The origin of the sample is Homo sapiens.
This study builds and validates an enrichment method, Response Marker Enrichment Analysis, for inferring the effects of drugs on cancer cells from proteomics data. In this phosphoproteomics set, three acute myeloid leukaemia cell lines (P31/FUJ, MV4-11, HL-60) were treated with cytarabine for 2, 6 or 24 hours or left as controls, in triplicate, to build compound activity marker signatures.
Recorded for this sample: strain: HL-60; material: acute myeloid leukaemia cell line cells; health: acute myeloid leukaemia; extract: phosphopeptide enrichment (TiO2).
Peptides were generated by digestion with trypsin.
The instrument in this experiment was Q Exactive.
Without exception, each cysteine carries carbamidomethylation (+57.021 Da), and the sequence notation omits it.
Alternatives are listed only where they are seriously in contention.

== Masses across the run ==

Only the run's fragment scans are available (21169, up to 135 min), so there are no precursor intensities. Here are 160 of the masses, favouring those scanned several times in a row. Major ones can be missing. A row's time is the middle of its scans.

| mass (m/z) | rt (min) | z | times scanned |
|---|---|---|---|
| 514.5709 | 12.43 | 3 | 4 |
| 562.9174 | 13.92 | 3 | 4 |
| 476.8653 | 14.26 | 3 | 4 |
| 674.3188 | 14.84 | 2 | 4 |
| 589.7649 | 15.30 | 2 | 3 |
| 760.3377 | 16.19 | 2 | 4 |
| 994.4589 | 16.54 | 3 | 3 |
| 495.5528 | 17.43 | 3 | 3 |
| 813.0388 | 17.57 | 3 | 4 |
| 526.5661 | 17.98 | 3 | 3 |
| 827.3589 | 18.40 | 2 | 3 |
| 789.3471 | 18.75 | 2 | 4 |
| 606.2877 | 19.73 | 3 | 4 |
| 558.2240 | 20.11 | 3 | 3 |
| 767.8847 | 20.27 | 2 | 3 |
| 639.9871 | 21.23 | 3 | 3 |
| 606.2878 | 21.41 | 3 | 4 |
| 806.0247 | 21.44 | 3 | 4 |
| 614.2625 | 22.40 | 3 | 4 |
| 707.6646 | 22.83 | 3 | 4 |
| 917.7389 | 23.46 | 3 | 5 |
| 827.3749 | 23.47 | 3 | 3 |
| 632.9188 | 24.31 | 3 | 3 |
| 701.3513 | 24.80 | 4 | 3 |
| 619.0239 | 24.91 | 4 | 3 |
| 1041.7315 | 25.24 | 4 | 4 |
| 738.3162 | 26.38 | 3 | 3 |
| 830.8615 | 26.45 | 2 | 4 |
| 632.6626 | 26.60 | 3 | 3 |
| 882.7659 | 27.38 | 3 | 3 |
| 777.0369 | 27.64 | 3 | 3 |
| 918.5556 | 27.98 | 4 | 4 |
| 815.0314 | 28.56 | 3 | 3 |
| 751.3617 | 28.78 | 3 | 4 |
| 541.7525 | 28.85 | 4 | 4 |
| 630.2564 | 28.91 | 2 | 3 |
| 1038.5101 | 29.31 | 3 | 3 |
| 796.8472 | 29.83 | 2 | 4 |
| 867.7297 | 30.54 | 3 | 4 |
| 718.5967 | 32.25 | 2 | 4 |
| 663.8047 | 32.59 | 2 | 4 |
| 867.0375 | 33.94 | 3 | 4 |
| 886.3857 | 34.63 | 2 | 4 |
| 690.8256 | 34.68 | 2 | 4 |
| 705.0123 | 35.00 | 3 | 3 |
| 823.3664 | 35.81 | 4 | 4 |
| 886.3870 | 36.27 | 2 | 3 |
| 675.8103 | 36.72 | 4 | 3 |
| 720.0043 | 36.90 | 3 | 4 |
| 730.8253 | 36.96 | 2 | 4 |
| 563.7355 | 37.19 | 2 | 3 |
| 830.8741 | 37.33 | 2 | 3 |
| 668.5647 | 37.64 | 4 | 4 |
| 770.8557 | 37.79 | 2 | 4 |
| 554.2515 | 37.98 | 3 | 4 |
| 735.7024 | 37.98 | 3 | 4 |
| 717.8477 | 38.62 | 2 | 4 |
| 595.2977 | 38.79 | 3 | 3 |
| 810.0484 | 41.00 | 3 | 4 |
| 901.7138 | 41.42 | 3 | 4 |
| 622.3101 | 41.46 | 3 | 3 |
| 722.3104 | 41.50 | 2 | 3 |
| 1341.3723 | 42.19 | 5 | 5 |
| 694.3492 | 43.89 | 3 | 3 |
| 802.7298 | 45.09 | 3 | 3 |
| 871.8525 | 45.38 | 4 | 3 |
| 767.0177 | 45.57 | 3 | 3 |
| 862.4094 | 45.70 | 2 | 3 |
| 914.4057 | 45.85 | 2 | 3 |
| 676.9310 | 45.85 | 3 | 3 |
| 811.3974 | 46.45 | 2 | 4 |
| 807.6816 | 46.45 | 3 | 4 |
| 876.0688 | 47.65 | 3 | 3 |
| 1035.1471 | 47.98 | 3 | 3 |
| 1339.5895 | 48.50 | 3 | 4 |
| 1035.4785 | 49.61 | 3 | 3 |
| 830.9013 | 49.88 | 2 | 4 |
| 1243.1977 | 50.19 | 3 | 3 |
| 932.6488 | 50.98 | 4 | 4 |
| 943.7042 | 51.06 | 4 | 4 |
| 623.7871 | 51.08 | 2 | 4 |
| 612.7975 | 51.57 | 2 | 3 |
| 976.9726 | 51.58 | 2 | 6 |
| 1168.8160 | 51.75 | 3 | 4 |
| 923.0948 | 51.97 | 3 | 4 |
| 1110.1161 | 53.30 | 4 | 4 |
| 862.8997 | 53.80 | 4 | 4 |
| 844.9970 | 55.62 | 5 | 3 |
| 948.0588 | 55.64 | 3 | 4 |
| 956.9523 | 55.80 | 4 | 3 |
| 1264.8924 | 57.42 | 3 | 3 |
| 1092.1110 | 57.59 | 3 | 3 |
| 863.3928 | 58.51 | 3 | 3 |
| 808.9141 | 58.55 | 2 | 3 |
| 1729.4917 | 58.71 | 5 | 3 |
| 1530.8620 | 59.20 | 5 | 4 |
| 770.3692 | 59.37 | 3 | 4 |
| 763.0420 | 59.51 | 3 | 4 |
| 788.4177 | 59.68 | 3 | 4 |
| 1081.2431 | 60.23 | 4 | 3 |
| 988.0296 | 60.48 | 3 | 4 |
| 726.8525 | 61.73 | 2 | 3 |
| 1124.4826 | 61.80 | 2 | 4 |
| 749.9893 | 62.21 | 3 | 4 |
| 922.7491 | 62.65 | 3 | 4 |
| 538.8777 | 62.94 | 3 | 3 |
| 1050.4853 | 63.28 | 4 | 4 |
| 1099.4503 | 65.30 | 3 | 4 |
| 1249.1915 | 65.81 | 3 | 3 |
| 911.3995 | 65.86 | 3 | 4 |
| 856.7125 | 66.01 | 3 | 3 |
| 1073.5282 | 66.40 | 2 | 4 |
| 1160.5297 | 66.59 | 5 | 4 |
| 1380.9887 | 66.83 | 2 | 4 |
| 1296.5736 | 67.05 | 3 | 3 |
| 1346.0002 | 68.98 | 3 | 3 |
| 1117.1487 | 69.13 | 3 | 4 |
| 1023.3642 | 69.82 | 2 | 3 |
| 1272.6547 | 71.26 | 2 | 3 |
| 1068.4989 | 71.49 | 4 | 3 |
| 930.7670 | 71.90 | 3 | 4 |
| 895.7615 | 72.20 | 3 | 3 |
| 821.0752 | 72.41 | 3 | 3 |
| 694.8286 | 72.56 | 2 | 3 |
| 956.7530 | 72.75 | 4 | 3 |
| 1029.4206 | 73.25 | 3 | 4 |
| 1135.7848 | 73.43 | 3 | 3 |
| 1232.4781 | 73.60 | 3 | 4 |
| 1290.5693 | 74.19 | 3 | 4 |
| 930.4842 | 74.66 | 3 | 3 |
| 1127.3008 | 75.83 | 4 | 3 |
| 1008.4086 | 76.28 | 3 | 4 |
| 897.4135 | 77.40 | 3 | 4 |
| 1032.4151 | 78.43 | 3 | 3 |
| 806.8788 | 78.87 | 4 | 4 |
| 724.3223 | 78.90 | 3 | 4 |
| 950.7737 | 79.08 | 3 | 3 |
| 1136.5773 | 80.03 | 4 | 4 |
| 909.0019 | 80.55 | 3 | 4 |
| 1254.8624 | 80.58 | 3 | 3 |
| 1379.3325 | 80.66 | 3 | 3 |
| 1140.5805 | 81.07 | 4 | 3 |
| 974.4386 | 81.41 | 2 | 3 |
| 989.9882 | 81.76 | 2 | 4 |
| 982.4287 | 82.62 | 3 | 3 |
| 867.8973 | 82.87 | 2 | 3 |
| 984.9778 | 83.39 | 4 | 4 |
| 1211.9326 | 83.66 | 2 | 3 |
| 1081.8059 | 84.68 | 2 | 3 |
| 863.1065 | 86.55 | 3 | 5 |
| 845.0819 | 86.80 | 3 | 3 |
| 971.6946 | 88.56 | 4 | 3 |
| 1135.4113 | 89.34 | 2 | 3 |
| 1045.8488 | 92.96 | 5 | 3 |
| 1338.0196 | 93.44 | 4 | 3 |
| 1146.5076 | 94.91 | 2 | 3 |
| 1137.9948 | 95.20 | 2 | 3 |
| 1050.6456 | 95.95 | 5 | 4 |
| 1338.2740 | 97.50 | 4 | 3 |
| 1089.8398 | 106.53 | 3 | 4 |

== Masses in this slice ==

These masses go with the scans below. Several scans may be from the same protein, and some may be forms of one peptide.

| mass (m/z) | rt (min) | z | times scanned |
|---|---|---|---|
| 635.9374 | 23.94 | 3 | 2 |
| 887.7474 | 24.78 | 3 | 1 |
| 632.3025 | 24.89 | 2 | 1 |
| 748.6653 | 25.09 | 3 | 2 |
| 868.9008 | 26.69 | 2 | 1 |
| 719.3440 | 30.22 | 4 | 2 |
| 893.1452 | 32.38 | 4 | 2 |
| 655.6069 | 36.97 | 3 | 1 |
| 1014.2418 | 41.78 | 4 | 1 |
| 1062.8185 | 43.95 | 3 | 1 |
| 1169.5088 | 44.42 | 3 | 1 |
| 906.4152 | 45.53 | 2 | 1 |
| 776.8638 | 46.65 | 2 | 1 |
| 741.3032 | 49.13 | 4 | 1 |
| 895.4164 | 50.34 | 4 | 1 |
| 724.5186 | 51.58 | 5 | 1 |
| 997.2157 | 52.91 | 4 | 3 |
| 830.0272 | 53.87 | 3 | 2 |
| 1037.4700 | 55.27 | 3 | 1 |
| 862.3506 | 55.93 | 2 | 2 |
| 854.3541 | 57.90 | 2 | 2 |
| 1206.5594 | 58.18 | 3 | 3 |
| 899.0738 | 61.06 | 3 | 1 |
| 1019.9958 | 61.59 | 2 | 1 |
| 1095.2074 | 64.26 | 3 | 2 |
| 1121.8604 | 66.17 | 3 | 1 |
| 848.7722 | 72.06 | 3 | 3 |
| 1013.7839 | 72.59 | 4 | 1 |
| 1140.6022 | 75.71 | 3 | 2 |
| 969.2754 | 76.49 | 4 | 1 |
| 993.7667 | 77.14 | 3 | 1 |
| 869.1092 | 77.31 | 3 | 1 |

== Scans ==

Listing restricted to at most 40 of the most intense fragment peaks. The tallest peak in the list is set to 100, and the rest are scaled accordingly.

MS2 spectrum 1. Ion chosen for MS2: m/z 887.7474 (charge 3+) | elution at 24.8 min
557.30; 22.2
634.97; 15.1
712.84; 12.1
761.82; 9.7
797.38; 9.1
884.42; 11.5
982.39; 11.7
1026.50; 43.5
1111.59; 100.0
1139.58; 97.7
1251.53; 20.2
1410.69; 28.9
Marked peaks:
557.30	y5
982.39	y10
1251.53	y13 +PTA
761.82	y16²⁺ +PSS
1026.50	b11
1139.58	b12 +I
1410.69	b15 +PSS
797.38	y9-H3PO4
884.42	y10-H3PO4
712.84	y16-H3PO4²⁺
Best candidate: ATASPRPSSGNIPSSPTASGGGS(ph)PTSPR (weak)
Protein: Bridging integrator 2 (BIN2, Q9UBW5), if the peptide is right

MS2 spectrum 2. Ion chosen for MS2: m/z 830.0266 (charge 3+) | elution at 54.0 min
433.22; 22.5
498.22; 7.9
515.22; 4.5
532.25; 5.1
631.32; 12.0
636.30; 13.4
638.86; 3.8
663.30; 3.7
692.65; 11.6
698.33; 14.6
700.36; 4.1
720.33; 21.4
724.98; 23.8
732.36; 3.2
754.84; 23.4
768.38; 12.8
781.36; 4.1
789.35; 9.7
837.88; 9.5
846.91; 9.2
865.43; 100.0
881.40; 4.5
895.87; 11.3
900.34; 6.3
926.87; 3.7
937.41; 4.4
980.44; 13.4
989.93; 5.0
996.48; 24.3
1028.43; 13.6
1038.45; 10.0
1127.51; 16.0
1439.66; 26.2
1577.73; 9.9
Marked peaks:
532.25	y4
631.32	y5 +V
768.38	y6 +H
865.43	y7 +P
433.22	y7²⁺
996.48	y8 +M
1127.51	y9 +M
1439.66	y12 +PSQ
720.33	y12²⁺
895.87	y15²⁺ +PSS(ph)
1038.45	y18²⁺ +PTS
724.98	y19³⁺ +P
698.33	b7
515.22	y4-NH3
663.30	y11-NH3²⁺
754.84	y13-H3PO4²⁺
Best candidate: LSDPPTSPSS(ph)PSQMMPHVQTHF (strong) or LSDPPTSPS(ph)SPSQMMPHVQTHF (very weak)
Protein: Myotubularin (MTM1, Q13496)

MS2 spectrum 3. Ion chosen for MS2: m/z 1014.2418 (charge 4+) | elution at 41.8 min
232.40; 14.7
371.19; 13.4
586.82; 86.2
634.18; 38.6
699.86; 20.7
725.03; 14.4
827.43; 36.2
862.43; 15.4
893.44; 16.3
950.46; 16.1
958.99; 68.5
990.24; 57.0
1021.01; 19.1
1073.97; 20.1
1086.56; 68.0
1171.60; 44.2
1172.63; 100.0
Marked peaks:
1172.63	y10
586.82	y10²⁺
699.86	y12²⁺ +PE
827.43	y15²⁺ +PSA
371.19	b3 +LEQ
950.46	y17-H2O²⁺
958.99	y18-H3PO4²⁺
1086.56	y21-H3PO4²⁺
Best candidate: LEQPEEDKYSKPTAPAPSAPPS(ph)PSAPEPPKADLFEQK (weak)
Protein: Protein AF-17 (MLLT6, P55198), if the peptide is right

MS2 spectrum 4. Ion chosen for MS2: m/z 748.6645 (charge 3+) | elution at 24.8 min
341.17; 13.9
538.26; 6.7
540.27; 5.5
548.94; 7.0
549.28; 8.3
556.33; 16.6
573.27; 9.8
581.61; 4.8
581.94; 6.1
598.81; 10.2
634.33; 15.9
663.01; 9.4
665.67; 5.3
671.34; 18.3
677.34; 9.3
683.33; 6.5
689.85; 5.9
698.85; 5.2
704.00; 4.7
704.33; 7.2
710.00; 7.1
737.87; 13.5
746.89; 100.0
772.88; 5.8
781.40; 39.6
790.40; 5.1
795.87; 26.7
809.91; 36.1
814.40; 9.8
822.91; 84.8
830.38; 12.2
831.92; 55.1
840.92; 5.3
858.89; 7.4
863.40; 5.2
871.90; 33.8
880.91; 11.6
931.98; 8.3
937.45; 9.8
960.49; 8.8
Marked peaks:
556.33	y4
683.33	y11²⁺
795.87	y13²⁺ +PQ
598.81	y10-H3PO4²⁺
634.33	y11-H3PO4²⁺
746.89	y13-H3PO4²⁺
830.38	y14-H3PO4²⁺
880.91	y15-H3PO4²⁺
937.45	y16-H3PO4²⁺
781.40	b8-H3PO4
Best candidate: QGSITS(ph)PQANEQSVT(ph)PQRR (moderate) or QGSITS(ph)PQANEQS(ph)VTPQRR (very weak)
Protein: Serine/arginine repetitive matrix protein 2 (SRRM2, Q9UQ35)

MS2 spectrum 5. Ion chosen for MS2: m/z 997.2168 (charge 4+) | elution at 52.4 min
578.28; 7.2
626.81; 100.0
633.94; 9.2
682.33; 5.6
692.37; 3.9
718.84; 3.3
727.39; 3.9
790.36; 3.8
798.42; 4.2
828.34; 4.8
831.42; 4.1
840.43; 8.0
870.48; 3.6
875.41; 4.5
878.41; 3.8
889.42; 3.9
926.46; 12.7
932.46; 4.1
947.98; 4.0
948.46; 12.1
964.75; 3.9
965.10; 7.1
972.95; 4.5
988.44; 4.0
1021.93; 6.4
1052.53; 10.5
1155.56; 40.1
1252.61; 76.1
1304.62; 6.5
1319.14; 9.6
Marked peaks:
727.39	y6
798.42	y7 +A
1155.56	y10 +PME
578.28	y10²⁺
1252.61	y11 +P
626.81	y11²⁺
889.42	b15²⁺
682.33	y12-H2O²⁺
875.41	y16-H2O²⁺
790.36	b7-H3PO4
840.43	b15-H3PO4²⁺
Best candidate: NS(ph)PVTKT(ph)PPRDLPTIPGVTSPSSDEPPMEASQSHLR (very weak) or NS(ph)PVT(ph)KTPPRDLPTIPGVTSPSSDEPPMEASQSHLR (very weak) or NS(ph)PVTKTPPRDLPTIPGVTS(ph)PSSDEPPMEASQSHLR (very weak)
Protein: Eukaryotic translation initiation factor 4E-binding protein 1 (EIF4EBP1, Q13541), if the peptide is right

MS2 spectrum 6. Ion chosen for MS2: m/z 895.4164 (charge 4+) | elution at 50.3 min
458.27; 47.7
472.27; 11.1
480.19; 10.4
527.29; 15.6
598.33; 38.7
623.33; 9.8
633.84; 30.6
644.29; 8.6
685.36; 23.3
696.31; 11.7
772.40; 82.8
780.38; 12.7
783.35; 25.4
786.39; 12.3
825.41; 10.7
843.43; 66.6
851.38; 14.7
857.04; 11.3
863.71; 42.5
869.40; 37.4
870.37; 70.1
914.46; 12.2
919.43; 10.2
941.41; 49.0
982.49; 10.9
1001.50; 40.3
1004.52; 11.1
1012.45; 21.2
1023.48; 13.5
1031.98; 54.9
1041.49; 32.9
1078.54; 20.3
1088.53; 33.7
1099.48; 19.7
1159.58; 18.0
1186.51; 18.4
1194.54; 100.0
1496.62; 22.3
Marked peaks:
458.27	y4
696.31	y6 +AS(ph)
783.35	y7 +S
870.37	y8 +S
941.41	y9 +A
1012.45	y10 +A
1099.48	y11 +S
1186.51	y12 +S
1031.98	y21²⁺
1194.54	b11
919.43	b18²⁺
527.29	y5-H3PO4
598.33	y6-H3PO4
685.36	y7-H3PO4
772.40	y8-H3PO4
843.43	y9-H3PO4
914.46	y10-H3PO4
1001.50	y11-H3PO4
1088.53	y12-H3PO4
1159.58	y13-H3PO4
1023.48	y21-NH3²⁺
Best candidate: INKTS(ph)PVTASDPAGPSYAAATLQASSAASSAS(ph)PVSR (weak) or INKTSPVT(ph)ASDPAGPSYAAATLQASSAASSAS(ph)PVSR (very weak) or INKT(ph)SPVTASDPAGPSYAAATLQASSAASSAS(ph)PVSR (very weak) or INKTSPVTAS(ph)DPAGPSYAAATLQASSAASSAS(ph)PVSR (very weak)
Protein: DNA repair protein XRCC1 (XRCC1, P18887)

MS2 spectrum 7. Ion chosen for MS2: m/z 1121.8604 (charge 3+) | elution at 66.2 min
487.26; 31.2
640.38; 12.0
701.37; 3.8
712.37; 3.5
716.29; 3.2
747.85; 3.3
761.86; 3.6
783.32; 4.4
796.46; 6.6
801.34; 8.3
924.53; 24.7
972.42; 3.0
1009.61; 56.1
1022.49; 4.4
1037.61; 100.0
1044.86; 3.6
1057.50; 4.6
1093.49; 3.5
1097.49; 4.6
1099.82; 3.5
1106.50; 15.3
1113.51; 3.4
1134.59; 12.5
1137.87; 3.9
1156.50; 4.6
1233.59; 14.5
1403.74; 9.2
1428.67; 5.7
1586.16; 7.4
Marked peaks:
487.26	y5
1428.67	y14
640.38	b6
796.46	b8 +GV
924.53	b9 +Q
1037.61	b10 +L
1403.74	b14
Best candidate: RVVLGDGVQLPPGDYSTT(ph)PGGTLFSTT(ph)PGGTR (very weak) or RVVLGDGVQLPPGDYSTT(ph)PGGTLFS(ph)TTPGGTR (very weak) or RVVLGDGVQLPPGDYS(ph)TTPGGTLFSTT(ph)PGGTR (very weak)
Protein: Eukaryotic translation initiation factor 4E-binding protein 1 (EIF4EBP1, Q13541), if the peptide is right

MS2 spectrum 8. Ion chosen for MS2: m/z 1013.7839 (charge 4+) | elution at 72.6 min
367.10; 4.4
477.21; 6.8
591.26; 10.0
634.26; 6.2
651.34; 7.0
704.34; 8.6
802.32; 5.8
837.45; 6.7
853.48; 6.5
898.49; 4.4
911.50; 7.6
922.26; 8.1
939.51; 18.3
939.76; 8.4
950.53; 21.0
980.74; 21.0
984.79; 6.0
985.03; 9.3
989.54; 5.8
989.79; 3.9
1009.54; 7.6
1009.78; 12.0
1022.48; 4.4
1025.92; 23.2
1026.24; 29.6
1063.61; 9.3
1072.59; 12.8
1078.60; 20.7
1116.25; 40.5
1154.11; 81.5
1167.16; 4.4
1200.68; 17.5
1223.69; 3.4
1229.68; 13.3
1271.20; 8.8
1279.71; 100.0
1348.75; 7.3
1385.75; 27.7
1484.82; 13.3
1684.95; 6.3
Marked peaks:
651.34	y5
837.45	y7 +SV
950.53	y8 +L
1063.61	y9 +I
1200.68	y10 +H
1385.75	y12 +GQ
1484.82	y13 +V
1684.95	y15 +SL
911.50	y16²⁺ +H
1167.16	y21²⁺
1279.71	y23²⁺ +PQ
853.48	y23³⁺
1025.92	y28³⁺
1078.60	y30³⁺ +GT
922.26	y34⁴⁺
367.10	b3 +QAS(ph)
1271.20	y23-NH3²⁺
802.32	b7-NH3
1009.54	prec-NH3⁴⁺
Best candidate: QAS(ph)PQNLGTPGLLHPQTSPLLHSLVGQHILSVQQFTK (moderate) or QASPQNLGT(ph)PGLLHPQTSPLLHSLVGQHILSVQQFTK (very weak)
Protein: Multifunctional protein CAD (CAD, P27708)

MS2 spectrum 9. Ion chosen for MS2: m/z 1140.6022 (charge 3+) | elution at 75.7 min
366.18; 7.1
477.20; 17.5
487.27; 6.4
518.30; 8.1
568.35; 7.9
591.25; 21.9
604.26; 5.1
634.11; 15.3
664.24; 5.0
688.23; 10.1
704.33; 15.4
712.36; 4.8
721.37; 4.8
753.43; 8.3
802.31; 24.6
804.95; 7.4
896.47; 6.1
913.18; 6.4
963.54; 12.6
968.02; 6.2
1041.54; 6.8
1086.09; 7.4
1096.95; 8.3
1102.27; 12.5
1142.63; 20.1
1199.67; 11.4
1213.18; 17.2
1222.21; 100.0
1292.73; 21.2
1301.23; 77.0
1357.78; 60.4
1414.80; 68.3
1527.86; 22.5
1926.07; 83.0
Marked peaks:
568.35	y5
753.43	y7 +GQ
1926.07	y18
963.54	y18²⁺
1222.21	y23²⁺
1301.23	y25²⁺ +GT
1357.78	y26²⁺ +L
1414.80	y27²⁺ +N
518.30	y10-NH3²⁺
1213.18	y23-H2O²⁺
1292.73	y25-NH3²⁺
366.18	b4-H3PO4
721.37	b7-H3PO4
802.31	b7-NH3
Best candidate: QAS(ph)PQNLGTPGLLHPQTSPLLHSLVGQHILSV (strong)
Protein: Multifunctional protein CAD (CAD, P27708)

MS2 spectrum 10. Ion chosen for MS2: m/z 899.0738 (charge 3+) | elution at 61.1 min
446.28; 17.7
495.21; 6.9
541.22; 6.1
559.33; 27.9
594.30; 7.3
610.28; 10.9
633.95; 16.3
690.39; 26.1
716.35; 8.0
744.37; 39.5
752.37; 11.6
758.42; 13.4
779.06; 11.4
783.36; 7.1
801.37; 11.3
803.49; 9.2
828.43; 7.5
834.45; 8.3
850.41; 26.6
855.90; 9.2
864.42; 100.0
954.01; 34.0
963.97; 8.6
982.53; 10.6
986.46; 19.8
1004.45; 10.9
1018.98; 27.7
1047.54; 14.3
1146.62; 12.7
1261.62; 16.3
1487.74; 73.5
Marked peaks:
690.39	y6
803.49	y7 +I
1146.62	y10 +DLD
1261.62	y11 +D
1487.74	y13 +PE
744.37	y13²⁺
801.37	b7
850.41	y15-H3PO4²⁺
783.36	b7-H2O
Best candidate: IESDVQEPT(ph)EPEDDLDIMLGNKK (moderate) or IES(ph)DVQEPTEPEDDLDIMLGNKK (very weak)
Protein: Eukaryotic translation initiation factor 2 subunit 2 (EIF2S2, P20042)

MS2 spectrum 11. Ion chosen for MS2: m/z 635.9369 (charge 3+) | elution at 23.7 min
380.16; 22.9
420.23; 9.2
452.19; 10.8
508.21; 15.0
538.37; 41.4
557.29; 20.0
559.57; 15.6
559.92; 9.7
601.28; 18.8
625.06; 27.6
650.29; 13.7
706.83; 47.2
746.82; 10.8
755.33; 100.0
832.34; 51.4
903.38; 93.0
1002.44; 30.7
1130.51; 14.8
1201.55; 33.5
Marked peaks:
420.23	y3 +CLK
557.29	y4 +H
832.34	y6 +CD
903.38	y7 +A
452.19	y7²⁺
1002.44	y8 +V
1130.51	y9 +Q
1201.55	y10 +A
601.28	y10²⁺
706.83	y12²⁺ +PN
559.57	y14³⁺ +PS(ph)
Best candidate: ASAPS(ph)PNAQVACDHCLK (moderate) or AS(ph)APSPNAQVACDHCLK (very weak)
Protein: E3 ubiquitin/ISG15 ligase TRIM25 (TRIM25, Q14258)

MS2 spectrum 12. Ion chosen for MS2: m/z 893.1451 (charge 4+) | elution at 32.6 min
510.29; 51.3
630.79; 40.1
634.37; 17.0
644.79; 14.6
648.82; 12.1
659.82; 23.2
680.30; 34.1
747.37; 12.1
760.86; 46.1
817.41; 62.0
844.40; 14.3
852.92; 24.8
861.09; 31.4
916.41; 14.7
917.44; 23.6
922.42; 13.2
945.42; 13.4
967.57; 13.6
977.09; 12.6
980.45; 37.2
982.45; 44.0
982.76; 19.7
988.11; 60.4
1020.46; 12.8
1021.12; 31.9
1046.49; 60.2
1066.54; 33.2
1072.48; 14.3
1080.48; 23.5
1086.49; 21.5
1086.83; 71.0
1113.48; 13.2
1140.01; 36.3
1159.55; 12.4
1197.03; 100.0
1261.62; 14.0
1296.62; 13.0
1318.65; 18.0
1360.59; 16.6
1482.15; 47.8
Marked peaks:
510.29	y5
1159.55	b10
1296.62	b11 +H
648.82	b11²⁺
760.86	b13²⁺ +SH
817.41	b14²⁺ +L
852.92	b15²⁺ +A
917.44	b16²⁺ +E
1046.49	b18²⁺ +EE
1197.03	b21²⁺ +GED
922.42	b24³⁺ +KED
844.40	b15-NH3²⁺
Best candidate: NRPGLSYHYAHSHLAEEEGEDKEDS(ph)QPPTPV (moderate) or NRPGLSYHYAHSHLAEEEGEDKEDSQPPT(ph)PV (very weak)
Protein: Zinc finger protein ubi-d4 (DPF2, Q92785)

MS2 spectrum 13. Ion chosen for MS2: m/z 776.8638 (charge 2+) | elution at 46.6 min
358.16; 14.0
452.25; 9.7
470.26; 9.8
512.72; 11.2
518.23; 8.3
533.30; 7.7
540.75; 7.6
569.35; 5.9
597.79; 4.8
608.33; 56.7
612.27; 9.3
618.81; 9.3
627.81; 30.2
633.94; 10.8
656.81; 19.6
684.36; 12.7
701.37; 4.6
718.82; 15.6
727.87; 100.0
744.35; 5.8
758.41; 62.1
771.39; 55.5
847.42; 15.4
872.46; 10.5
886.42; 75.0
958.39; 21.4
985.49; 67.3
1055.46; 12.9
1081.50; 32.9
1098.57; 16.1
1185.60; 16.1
Marked peaks:
608.33	y5
771.39	y6 +Y
886.42	y7 +D
985.49	y8 +V
1098.57	y9 +L
1185.60	y10 +S
627.81	y11-H3PO4²⁺
470.26	b5-H3PO4
684.36	b7-H3PO4
847.42	b8-H3PO4
727.87	prec-H3PO4²⁺
Best candidate: SLS(ph)SLVDYPHQAR (moderate) or S(ph)LSSLVDYPHQAR (very weak)
Protein: Rho GTPase-activating protein 45 (ARHGAP45, Q92619)

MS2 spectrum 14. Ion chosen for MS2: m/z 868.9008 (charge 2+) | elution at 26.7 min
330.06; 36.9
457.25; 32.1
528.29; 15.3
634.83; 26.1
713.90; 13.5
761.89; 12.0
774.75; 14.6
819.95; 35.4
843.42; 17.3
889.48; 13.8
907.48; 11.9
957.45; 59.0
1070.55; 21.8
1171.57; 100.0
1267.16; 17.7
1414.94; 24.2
Marked peaks:
457.25	y4
528.29	y5 +A
843.42	y8 +NNS
957.45	y9 +N
1070.55	y10 +L
1171.57	y11 +T
Best candidate: T(ph)PSTVTLNNNSAPANR (weak) or TPS(ph)TVTLNNNSAPANR (very weak) or TPST(ph)VTLNNNSAPANR (very weak)
Protein: Kinase D-interacting substrate of 220 kDa (KIDINS220, Q9ULH0)

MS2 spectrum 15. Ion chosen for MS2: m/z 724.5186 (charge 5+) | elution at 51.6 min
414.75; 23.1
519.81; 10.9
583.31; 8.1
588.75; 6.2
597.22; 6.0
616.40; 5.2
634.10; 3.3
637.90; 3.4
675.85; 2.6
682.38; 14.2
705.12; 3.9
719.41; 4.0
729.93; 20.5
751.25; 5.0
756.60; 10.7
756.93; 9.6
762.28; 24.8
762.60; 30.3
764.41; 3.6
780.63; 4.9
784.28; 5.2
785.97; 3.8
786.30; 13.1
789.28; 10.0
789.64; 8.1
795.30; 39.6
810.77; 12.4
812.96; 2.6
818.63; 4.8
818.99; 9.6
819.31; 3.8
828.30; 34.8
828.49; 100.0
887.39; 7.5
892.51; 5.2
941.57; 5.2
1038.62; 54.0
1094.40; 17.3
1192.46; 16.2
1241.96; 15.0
Marked peaks:
616.40	y5
828.49	y7 +PD
414.75	y7²⁺
941.57	y8 +L
1038.62	y9 +P
519.81	y9²⁺
597.22	b5
762.60	b21³⁺
810.77	b16-H3PO4²⁺
1094.40	b21-H3PO4²⁺
1192.46	b23-H3PO4²⁺
583.31	int. PDKIE
682.38	int. PDKIEV
Best candidate: NHETDGGS(ph)AHGDDDDDGPHFEPVVPLPDKIEVK (strong) or NHET(ph)DGGSAHGDDDDDGPHFEPVVPLPDKIEVK (very weak)
Protein: E3 SUMO-protein ligase RanBP2 (RANBP2, P49792)

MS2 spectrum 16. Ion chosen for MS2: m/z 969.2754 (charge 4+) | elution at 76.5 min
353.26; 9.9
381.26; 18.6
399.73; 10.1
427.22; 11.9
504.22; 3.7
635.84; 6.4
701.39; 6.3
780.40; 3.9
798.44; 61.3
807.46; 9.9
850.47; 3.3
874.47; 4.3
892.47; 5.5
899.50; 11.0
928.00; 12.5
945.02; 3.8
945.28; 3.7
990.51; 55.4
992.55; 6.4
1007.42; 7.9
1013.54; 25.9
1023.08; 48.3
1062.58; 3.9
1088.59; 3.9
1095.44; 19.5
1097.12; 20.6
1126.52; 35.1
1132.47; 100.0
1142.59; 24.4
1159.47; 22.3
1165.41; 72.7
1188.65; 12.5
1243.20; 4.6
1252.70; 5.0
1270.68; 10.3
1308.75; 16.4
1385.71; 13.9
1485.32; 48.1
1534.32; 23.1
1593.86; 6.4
Marked peaks:
701.39	y7
798.44	y8 +P
399.73	y8²⁺
899.50	y9 +T
1013.54	y10 +N
1142.59	y11 +E
1270.68	y12 +K
635.84	y12²⁺
1385.71	y13 +D
928.00	y18²⁺
1097.12	y21²⁺ +PLK
1534.32	y28²⁺
807.46	b8
992.55	b27³⁺
1088.59	y21-NH3²⁺
1308.75	y25-H3PO4²⁺
1485.32	y28-H3PO4²⁺
427.22	int. PITD
Best candidate: VPLAPITDPQQLQLS(ph)PLKGLSLVDKENTPPALSGTR (strong)
Protein: Ribonucleoside-diphosphate reductase subunit M2 (RRM2, P31350)

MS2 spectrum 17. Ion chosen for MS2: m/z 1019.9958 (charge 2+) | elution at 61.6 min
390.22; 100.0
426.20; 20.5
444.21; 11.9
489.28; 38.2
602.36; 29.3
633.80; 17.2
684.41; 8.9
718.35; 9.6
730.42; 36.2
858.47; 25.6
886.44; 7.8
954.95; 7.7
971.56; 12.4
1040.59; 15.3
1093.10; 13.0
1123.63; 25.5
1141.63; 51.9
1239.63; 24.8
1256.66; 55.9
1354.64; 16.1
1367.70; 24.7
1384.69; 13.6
Marked peaks:
390.22	y3 +SQR
489.28	y4 +V
602.36	y5 +L
730.42	y6 +Q
858.47	y7 +Q
971.56	y8 +L
1239.63	y10 +TS(ph)
1354.64	y11 +D
444.21	b4
1040.59	y9-H3PO4
1141.63	y10-H3PO4
1256.66	y11-H3PO4
1384.69	y12-H3PO4
426.20	b4-H2O
Best candidate: NLSELQDTS(ph)LQQLVSQR (strong)
Protein: Deoxynucleotidyltransferase terminal-interacting protein 2 (DNTTIP2, Q5QJE6)

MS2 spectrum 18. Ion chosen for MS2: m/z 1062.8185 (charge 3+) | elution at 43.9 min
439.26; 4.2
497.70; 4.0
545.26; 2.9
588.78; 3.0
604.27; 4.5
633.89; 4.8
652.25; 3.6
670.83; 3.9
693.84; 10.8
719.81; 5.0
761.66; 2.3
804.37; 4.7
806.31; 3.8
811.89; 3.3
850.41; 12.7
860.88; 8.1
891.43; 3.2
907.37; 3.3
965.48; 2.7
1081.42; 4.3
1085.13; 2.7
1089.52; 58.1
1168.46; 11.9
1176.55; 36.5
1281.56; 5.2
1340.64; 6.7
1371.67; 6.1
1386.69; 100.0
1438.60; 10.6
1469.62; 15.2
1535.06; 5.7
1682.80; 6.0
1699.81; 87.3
Marked peaks:
604.27	y5
804.37	y7 +SL
891.43	y8 +S
1089.52	y10 +PT
545.26	y10²⁺
1176.55	y11 +S
588.78	y11²⁺
1386.69	y13 +PL
693.84	y13²⁺
1699.81	y16 +PSE
850.41	y16²⁺
652.25	b5
1682.80	y16-NH3
806.31	b7-H2O
907.37	b8-H2O
497.70	b9-H2O²⁺
1081.42	b10-H2O
1168.46	b11-H2O
1281.56	b12-H2O
1469.62	b14-H2O
Best candidate: RNS(ph)VDTATSSSLSTPSEPLSPTSSLGEERN (moderate)
Protein: Glycogen [starch] synthase, muscle (GYS1, P13807), if the peptide is right

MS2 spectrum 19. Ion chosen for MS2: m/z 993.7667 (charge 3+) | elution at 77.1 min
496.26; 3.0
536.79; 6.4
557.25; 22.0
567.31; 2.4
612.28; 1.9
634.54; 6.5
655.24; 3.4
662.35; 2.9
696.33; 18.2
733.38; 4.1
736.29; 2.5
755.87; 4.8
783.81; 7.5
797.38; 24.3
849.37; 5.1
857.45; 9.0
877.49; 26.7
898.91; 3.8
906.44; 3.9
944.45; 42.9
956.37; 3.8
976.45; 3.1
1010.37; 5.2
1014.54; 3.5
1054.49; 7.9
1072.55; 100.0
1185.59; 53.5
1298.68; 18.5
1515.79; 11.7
Marked peaks:
496.26	y4
696.33	y6 +AE
797.38	y7 +T
944.45	y8 +F
1185.59	y10 +LQ
1298.68	y11 +L
655.24	b5
1054.49	y9-H2O
557.25	b5-H3PO4
Best candidate: KS(ph)PMMPENAENEGDALLQFTAEFSSR (strong)
Protein: FAS-associated factor 1 (FAF1, Q9UNN5)

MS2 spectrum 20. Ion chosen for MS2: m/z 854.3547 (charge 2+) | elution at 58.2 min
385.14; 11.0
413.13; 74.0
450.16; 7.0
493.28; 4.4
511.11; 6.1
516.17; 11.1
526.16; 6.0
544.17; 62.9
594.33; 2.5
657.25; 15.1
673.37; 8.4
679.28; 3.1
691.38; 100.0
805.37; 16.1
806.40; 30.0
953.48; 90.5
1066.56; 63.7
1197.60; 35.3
Marked peaks:
493.28	y4
594.33	y5 +T
691.38	y6 +P
806.40	y7 +D
953.48	y8 +F
1066.56	y9 +I
1197.60	y10 +M
511.11	b4
673.37	y6-H2O
413.13	b4-H3PO4
544.17	b5-H3PO4
657.25	b6-H3PO4
805.37	prec-H3PO4²⁺
Best candidate: (ac)-S(ph)GDEMIFDPTMSKK (very strong)
Protein: Eukaryotic translation initiation factor 2 subunit 2 (EIF2S2, P20042)

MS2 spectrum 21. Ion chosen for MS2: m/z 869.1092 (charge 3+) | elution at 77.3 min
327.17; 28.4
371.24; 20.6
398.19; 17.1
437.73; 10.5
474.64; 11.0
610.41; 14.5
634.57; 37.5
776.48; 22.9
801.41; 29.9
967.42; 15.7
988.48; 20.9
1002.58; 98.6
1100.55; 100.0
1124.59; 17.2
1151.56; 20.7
Marked peaks:
610.41	y5
437.73	y7²⁺ +PS(ph)
1100.55	y9 +PE
1124.59	y19²⁺
967.42	b8
1151.56	b10 +LA
776.48	y7-H3PO4
1002.58	y9-H3PO4
Best candidate: YPPFPSDYLALQLPEPS(ph)PLRPK (strong)
Protein: INO80 complex subunit E (INO80E, Q8NBZ0)

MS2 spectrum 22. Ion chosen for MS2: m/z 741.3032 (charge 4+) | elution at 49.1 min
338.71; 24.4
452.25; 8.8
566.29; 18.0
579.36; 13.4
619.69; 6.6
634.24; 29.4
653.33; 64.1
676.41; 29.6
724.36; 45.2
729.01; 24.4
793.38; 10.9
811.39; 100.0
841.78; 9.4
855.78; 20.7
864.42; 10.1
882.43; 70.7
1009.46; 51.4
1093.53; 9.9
Marked peaks:
452.25	y4
566.29	y6 +GG
653.33	y7 +S
724.36	y8 +A
811.39	y9 +S
882.43	y10 +A
855.78	b15²⁺
793.38	y9-H2O
864.42	y10-H2O
Best candidate: DSQDAS(ph)AEQSDHDDEVASLASASGGFGTK (very weak) or DS(ph)QDASAEQSDHDDEVASLASASGGFGTK (very weak) or DSQDASAEQS(ph)DHDDEVASLASASGGFGTK (very weak) or DSQDASAEQSDHDDEVAS(ph)LASASGGFGTK (very weak)
Protein: Enhancer of mRNA-decapping protein 4 (EDC4, Q6P2E9)

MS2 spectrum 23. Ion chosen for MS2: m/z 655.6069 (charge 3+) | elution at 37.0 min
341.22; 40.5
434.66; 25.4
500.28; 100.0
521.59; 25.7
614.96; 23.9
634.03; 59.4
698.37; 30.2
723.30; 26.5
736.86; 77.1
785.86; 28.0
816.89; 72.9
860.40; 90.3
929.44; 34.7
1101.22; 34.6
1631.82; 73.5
Marked peaks:
500.28	y4
698.37	y6 +PT
785.86	y13²⁺
736.86	y13-H3PO4²⁺
816.89	y14-H3PO4²⁺
860.40	y15-H3PO4²⁺
Best candidate: M(ox)SCFSRPSMS(ph)PTPLDR (weak) or M(ox)SCFSRPS(ph)MSPTPLDR (very weak) or M(ox)SCFS(ph)RPSMSPTPLDR (very weak)
Protein: Serine/arginine repetitive matrix protein 2 (SRRM2, Q9UQ35)

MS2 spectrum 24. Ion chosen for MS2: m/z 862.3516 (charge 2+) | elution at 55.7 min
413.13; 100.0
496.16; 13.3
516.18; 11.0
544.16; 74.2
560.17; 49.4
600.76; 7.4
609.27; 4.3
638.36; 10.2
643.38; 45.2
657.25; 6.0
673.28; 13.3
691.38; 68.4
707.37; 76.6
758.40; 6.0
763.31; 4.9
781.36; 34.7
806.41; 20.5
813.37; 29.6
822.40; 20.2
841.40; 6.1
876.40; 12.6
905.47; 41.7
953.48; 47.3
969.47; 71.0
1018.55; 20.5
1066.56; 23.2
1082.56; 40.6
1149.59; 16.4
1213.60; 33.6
Marked peaks:
707.37	y6
822.40	y7 +D
969.47	y8 +F
1082.56	y9 +I
1213.60	y10 +M
643.38	y6-CH4SO
758.40	y7-CH4SO
905.47	y8-CH4SO
1018.55	y9-CH4SO
1149.59	y10-CH4SO
413.13	b4-H3PO4
544.16	b5-H3PO4
657.25	b6-H3PO4
813.37	prec-H3PO4²⁺
Best candidate: (ac)-S(ph)GDEMIFDPTM(ox)SKK (weak) or (ac)-S(ph)GDEM(ox)IFDPTMSKK (weak)
Protein: Eukaryotic translation initiation factor 2 subunit 2 (EIF2S2, P20042)

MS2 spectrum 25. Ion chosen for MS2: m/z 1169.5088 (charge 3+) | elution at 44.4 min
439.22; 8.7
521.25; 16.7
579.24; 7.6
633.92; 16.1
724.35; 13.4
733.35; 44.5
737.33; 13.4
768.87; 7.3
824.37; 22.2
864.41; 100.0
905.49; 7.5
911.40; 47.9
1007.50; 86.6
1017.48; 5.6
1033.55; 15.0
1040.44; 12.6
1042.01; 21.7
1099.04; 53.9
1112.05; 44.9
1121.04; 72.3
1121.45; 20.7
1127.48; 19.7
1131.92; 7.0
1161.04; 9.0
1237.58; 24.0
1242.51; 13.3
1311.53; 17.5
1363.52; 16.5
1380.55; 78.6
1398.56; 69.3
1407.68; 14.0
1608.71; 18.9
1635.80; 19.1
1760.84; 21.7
Marked peaks:
521.25	y5
737.33	y7 +SE
824.37	y8 +S
911.40	y9 +S
1040.44	y10 +E
1127.48	y11 +S
1242.51	y12 +D
905.49	b9
1033.55	b11 +GA
1407.68	b15
1635.80	b17 +LD
1311.53	y13-H3PO4
1398.56	y14-H3PO4
Best candidate: VAPGQRPAQGATGTDLDFDLSS(ph)DSESSSESEGTK (moderate) or VAPGQRPAQGATGTDLDFDLS(ph)SDSESSSESEGTK (very weak)
Protein: RNA polymerase II subunit A C-terminal domain phosphatase (CTDP1, Q9Y5B0)

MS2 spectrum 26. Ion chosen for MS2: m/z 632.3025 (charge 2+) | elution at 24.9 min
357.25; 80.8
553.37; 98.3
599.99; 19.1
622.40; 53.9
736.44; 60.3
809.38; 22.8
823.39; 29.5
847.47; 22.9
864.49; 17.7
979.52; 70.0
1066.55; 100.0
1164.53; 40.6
Marked peaks:
357.25	y3 +LPK
553.37	y5 +PV
1164.53	y10
622.40	y6-H3PO4
736.44	y7-H3PO4
864.49	y8-H3PO4
979.52	y9-H3PO4
1066.55	y10-H3PO4
809.38	b8-H3PO4
Best candidate: VSDQNS(ph)PVLPK (very strong)
Protein: Ubiquitin carboxyl-terminal hydrolase 24 (USP24, Q9UPU5)

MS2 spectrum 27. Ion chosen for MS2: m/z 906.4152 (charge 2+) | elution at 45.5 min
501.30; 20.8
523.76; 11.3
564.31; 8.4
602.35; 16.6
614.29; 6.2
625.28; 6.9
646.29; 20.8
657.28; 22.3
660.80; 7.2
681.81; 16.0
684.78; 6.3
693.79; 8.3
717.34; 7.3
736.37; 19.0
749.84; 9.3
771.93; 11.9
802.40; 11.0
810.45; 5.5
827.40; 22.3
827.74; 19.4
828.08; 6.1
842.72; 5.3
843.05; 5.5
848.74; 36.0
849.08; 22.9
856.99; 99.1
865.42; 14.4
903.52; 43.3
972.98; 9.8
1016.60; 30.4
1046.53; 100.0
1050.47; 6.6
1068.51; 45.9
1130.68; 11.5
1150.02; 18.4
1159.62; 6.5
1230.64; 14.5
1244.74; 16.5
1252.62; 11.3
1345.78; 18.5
Marked peaks:
1046.53	y9
523.76	y9²⁺
1159.62	y10 +I
1230.64	y11 +A
Best candidate: S(ph)HNYAIHYAESVKGR (very weak)

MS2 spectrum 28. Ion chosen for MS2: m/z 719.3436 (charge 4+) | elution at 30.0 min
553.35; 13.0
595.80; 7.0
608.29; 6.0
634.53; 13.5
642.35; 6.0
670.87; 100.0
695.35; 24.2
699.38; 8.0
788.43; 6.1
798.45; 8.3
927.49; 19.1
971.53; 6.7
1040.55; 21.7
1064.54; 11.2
Marked peaks:
642.35	y6
699.38	y7 +G
798.45	y8 +V
927.49	y9 +E
1064.54	y10 +H
788.43	y15²⁺
553.35	b5
Best candidate: SVRPIHS(ph)STSS(ph)PTISIHEVGHTGVTK (very weak) or SVRPIHSS(ph)TSS(ph)PTISIHEVGHTGVTK (very weak) or SVRPIHSSTS(ph)S(ph)PTISIHEVGHTGVTK (very weak) or SVRPIHSST(ph)SS(ph)PTISIHEVGHTGVTK (very weak)
Protein: Phosphorylase b kinase regulatory subunit alpha, liver isoform (PHKA2, P46019), if the peptide is right

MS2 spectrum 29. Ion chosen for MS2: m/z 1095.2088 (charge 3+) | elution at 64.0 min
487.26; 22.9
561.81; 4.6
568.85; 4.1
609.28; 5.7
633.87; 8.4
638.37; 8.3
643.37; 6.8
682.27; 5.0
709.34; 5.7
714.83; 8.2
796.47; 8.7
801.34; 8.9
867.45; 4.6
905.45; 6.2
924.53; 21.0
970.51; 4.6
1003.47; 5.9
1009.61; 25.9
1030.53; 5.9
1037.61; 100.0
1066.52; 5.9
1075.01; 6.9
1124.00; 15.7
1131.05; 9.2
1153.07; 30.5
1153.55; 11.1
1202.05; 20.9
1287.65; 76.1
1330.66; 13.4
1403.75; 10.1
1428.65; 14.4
Marked peaks:
487.26	y5
609.28	y11²⁺
1428.65	y14 +PGG
714.83	y14²⁺
1124.00	y22²⁺
796.47	b8
924.53	b9 +Q
1037.61	b10 +L
1403.75	b14
905.45	y9-H3PO4
1330.66	y14-H3PO4
1075.01	y22-H3PO4²⁺
1009.61	a10
Best candidate: RVVLGDGVQLPPGDYSTTPGGTLFSTT(ph)PGGTR (weak) or RVVLGDGVQLPPGDYSTTPGGTLFS(ph)TTPGGTR (very weak) or RVVLGDGVQLPPGDYSTTPGGTLFST(ph)TPGGTR (very weak)
Protein: Eukaryotic translation initiation factor 4E-binding protein 1 (EIF4EBP1, Q13541)

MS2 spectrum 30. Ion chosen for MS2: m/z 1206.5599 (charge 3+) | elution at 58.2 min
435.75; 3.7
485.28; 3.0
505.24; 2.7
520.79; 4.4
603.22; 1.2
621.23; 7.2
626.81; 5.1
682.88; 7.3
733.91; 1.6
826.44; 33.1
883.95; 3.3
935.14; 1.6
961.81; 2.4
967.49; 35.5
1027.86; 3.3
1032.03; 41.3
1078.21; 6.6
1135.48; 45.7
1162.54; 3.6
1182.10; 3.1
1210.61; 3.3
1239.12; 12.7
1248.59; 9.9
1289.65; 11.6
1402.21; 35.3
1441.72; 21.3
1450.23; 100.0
Marked peaks: no assignments
Best candidate: none found

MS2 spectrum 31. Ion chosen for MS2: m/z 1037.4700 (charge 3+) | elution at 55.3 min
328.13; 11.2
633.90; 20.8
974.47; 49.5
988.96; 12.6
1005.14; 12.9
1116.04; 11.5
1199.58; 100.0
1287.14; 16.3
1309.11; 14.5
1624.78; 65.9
Marked peaks:
974.47	y8
1199.58	y10 +PQ
1624.78	y14
328.13	b4-H3PO4
Best candidate: SNS(ph)GLGGEVSGVM(ox)SKPNVDPQPWFQDGPK (very weak) or SNSGLGGEVS(ph)GVM(ox)SKPNVDPQPWFQDGPK (very weak) or S(ph)NSGLGGEVSGVM(ox)SKPNVDPQPWFQDGPK (very weak) or SNSGLGGEVSGVM(ox)S(ph)KPNVDPQPWFQDGPK (very weak)
Protein: LIM domain-containing protein 1 (LIMD1, Q9UGP4), if the peptide is right

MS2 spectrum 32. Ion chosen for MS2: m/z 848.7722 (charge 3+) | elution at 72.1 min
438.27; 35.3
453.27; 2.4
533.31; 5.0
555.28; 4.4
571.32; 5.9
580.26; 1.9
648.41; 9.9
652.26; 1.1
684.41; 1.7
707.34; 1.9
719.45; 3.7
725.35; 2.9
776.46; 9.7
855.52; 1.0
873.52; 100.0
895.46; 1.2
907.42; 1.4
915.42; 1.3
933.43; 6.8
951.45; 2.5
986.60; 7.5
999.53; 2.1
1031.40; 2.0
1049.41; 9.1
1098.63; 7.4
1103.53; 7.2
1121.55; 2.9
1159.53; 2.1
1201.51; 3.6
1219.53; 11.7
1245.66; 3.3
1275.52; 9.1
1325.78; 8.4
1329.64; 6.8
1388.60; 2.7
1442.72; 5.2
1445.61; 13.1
Marked peaks:
438.27	y4
648.41	y6 +PL
719.45	y7 +A
776.46	y8 +G
873.52	y9 +P
986.60	y10 +L
1325.78	y13 +PEL
1219.53	b12
1445.61	b14 +PE
895.46	b10-H3PO4
1121.55	b12-H3PO4
1201.51	b12-H2O
453.27	int. PELL
533.31	int. PGAPLP
555.28	int. PLATGD
Best candidate: GIPLATGDTS(ph)PEPELLPGAPLPPPK (moderate) or GIPLATGDT(ph)SPEPELLPGAPLPPPK (very weak) or GIPLAT(ph)GDTSPEPELLPGAPLPPPK (very weak)
Protein: Eukaryotic translation initiation factor 3 subunit G (EIF3G, O75821)

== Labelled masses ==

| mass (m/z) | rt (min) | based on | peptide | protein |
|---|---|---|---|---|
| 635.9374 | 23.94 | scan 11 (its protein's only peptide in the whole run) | ASAPS(ph)PNAQVACDHCLK (site uncertain) | TRIM25 (rests on one peptide) |
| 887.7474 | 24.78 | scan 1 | ATASPRPSSGNIPSSPTASGGGS(ph)PTSPR (uncertain) | BIN2, if the peptide is right |
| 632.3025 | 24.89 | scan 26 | VSDQNS(ph)PVLPK | USP24 |
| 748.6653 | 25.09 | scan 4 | QGSITS(ph)PQANEQSVT(ph)PQRR (site uncertain) | SRRM2 |
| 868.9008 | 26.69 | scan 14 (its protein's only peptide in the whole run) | T(ph)PSTVTLNNNSAPANR (site uncertain) | KIDINS220 (rests on one peptide) |
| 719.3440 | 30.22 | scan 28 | SVRPIHS(ph)STSS(ph)PTISIHEVGHTGVTK (only a guess) | PHKA2, if the peptide is right |
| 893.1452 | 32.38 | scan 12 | NRPGLSYHYAHSHLAEEEGEDKEDS(ph)QPPTPV (site uncertain) | DPF2 |
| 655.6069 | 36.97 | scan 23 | M(ox)SCFSRPSMS(ph)PTPLDR (site uncertain) | SRRM2 |
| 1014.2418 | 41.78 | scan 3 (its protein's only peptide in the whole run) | LEQPEEDKYSKPTAPAPSAPPS(ph)PSAPEPPKADLFEQK (uncertain) | MLLT6, if the peptide is right (rests on one peptide) |
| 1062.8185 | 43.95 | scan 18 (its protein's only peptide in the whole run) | RNS(ph)VDTATSSSLSTPSEPLSPTSSLGEERN (uncertain) | GYS1, if the peptide is right (rests on one peptide) |
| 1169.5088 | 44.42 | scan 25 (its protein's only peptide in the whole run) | VAPGQRPAQGATGTDLDFDLSS(ph)DSESSSESEGTK (site uncertain) | CTDP1 (rests on one peptide) |
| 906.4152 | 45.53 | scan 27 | S(ph)HNYAIHYAESVKGR (only a guess) | - |
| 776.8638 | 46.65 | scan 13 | SLS(ph)SLVDYPHQAR (site uncertain) | ARHGAP45 |
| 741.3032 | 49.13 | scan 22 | DSQDAS(ph)AEQSDHDDEVASLASASGGFGTK (site uncertain) | EDC4 |
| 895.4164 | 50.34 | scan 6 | INKTS(ph)PVTASDPAGPSYAAATLQASSAASSAS(ph)PVSR (site uncertain) | XRCC1 |
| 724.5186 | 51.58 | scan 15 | NHETDGGS(ph)AHGDDDDDGPHFEPVVPLPDKIEVK (site uncertain) | RANBP2 |
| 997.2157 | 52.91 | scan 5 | NS(ph)PVTKT(ph)PPRDLPTIPGVTSPSSDEPPMEASQSHLR (only a guess) | EIF4EBP1, if the peptide is right |
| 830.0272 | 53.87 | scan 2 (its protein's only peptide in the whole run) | LSDPPTSPSS(ph)PSQMMPHVQTHF (site uncertain) | MTM1 (rests on one peptide) |
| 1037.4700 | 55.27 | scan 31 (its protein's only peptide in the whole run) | SNS(ph)GLGGEVSGVM(ox)SKPNVDPQPWFQDGPK (only a guess) | LIMD1, if the peptide is right (rests on one peptide) |
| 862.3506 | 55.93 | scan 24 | (ac)-S(ph)GDEMIFDPTM(ox)SKK (site uncertain) | EIF2S2 |
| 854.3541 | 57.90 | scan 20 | (ac)-S(ph)GDEMIFDPTMSKK | EIF2S2 |
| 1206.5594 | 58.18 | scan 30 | not assigned | - |
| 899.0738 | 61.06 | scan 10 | IESDVQEPT(ph)EPEDDLDIMLGNKK (site uncertain) | EIF2S2 |
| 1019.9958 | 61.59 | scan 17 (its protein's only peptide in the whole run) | NLSELQDTS(ph)LQQLVSQR | DNTTIP2 (rests on one peptide) |
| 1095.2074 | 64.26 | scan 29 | RVVLGDGVQLPPGDYSTTPGGTLFSTT(ph)PGGTR (site uncertain) | EIF4EBP1 |
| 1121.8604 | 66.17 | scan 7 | RVVLGDGVQLPPGDYSTT(ph)PGGTLFSTT(ph)PGGTR (only a guess) | EIF4EBP1, if the peptide is right |
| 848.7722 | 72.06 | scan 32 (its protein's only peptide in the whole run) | GIPLATGDTS(ph)PEPELLPGAPLPPPK (site uncertain) | EIF3G (rests on one peptide) |
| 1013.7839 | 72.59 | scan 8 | QAS(ph)PQNLGTPGLLHPQTSPLLHSLVGQHILSVQQFTK (site uncertain) | CAD |
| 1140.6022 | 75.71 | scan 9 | QAS(ph)PQNLGTPGLLHPQTSPLLHSLVGQHILSV | CAD |
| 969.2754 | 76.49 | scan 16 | VPLAPITDPQQLQLS(ph)PLKGLSLVDKENTPPALSGTR | RRM2 |
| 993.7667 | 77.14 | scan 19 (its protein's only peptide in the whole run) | KS(ph)PMMPENAENEGDALLQFTAEFSSR | FAF1 (rests on one peptide) |
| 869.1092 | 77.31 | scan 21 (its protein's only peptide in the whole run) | YPPFPSDYLALQLPEPS(ph)PLRPK | INO80E (rests on one peptide) |

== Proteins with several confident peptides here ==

- Scans 4 and 23: 2 peptides of Serine/arginine repetitive matrix protein 2 (SRRM2, Q9UQ35). These scans cover residues 852-870 and 2114-2129 of its 2752 residues.
- Scans 8 and 9: 2 peptides of Multifunctional protein CAD (CAD, P27708). These scans cover residues 1898-1934 of its 2225 residues.
- Scans 10, 20 and 24: 2 peptides of Eukaryotic translation initiation factor 2 subunit 2 (EIF2S2, P20042). These scans cover residues 2-15 and 103-125 of its 333 residues.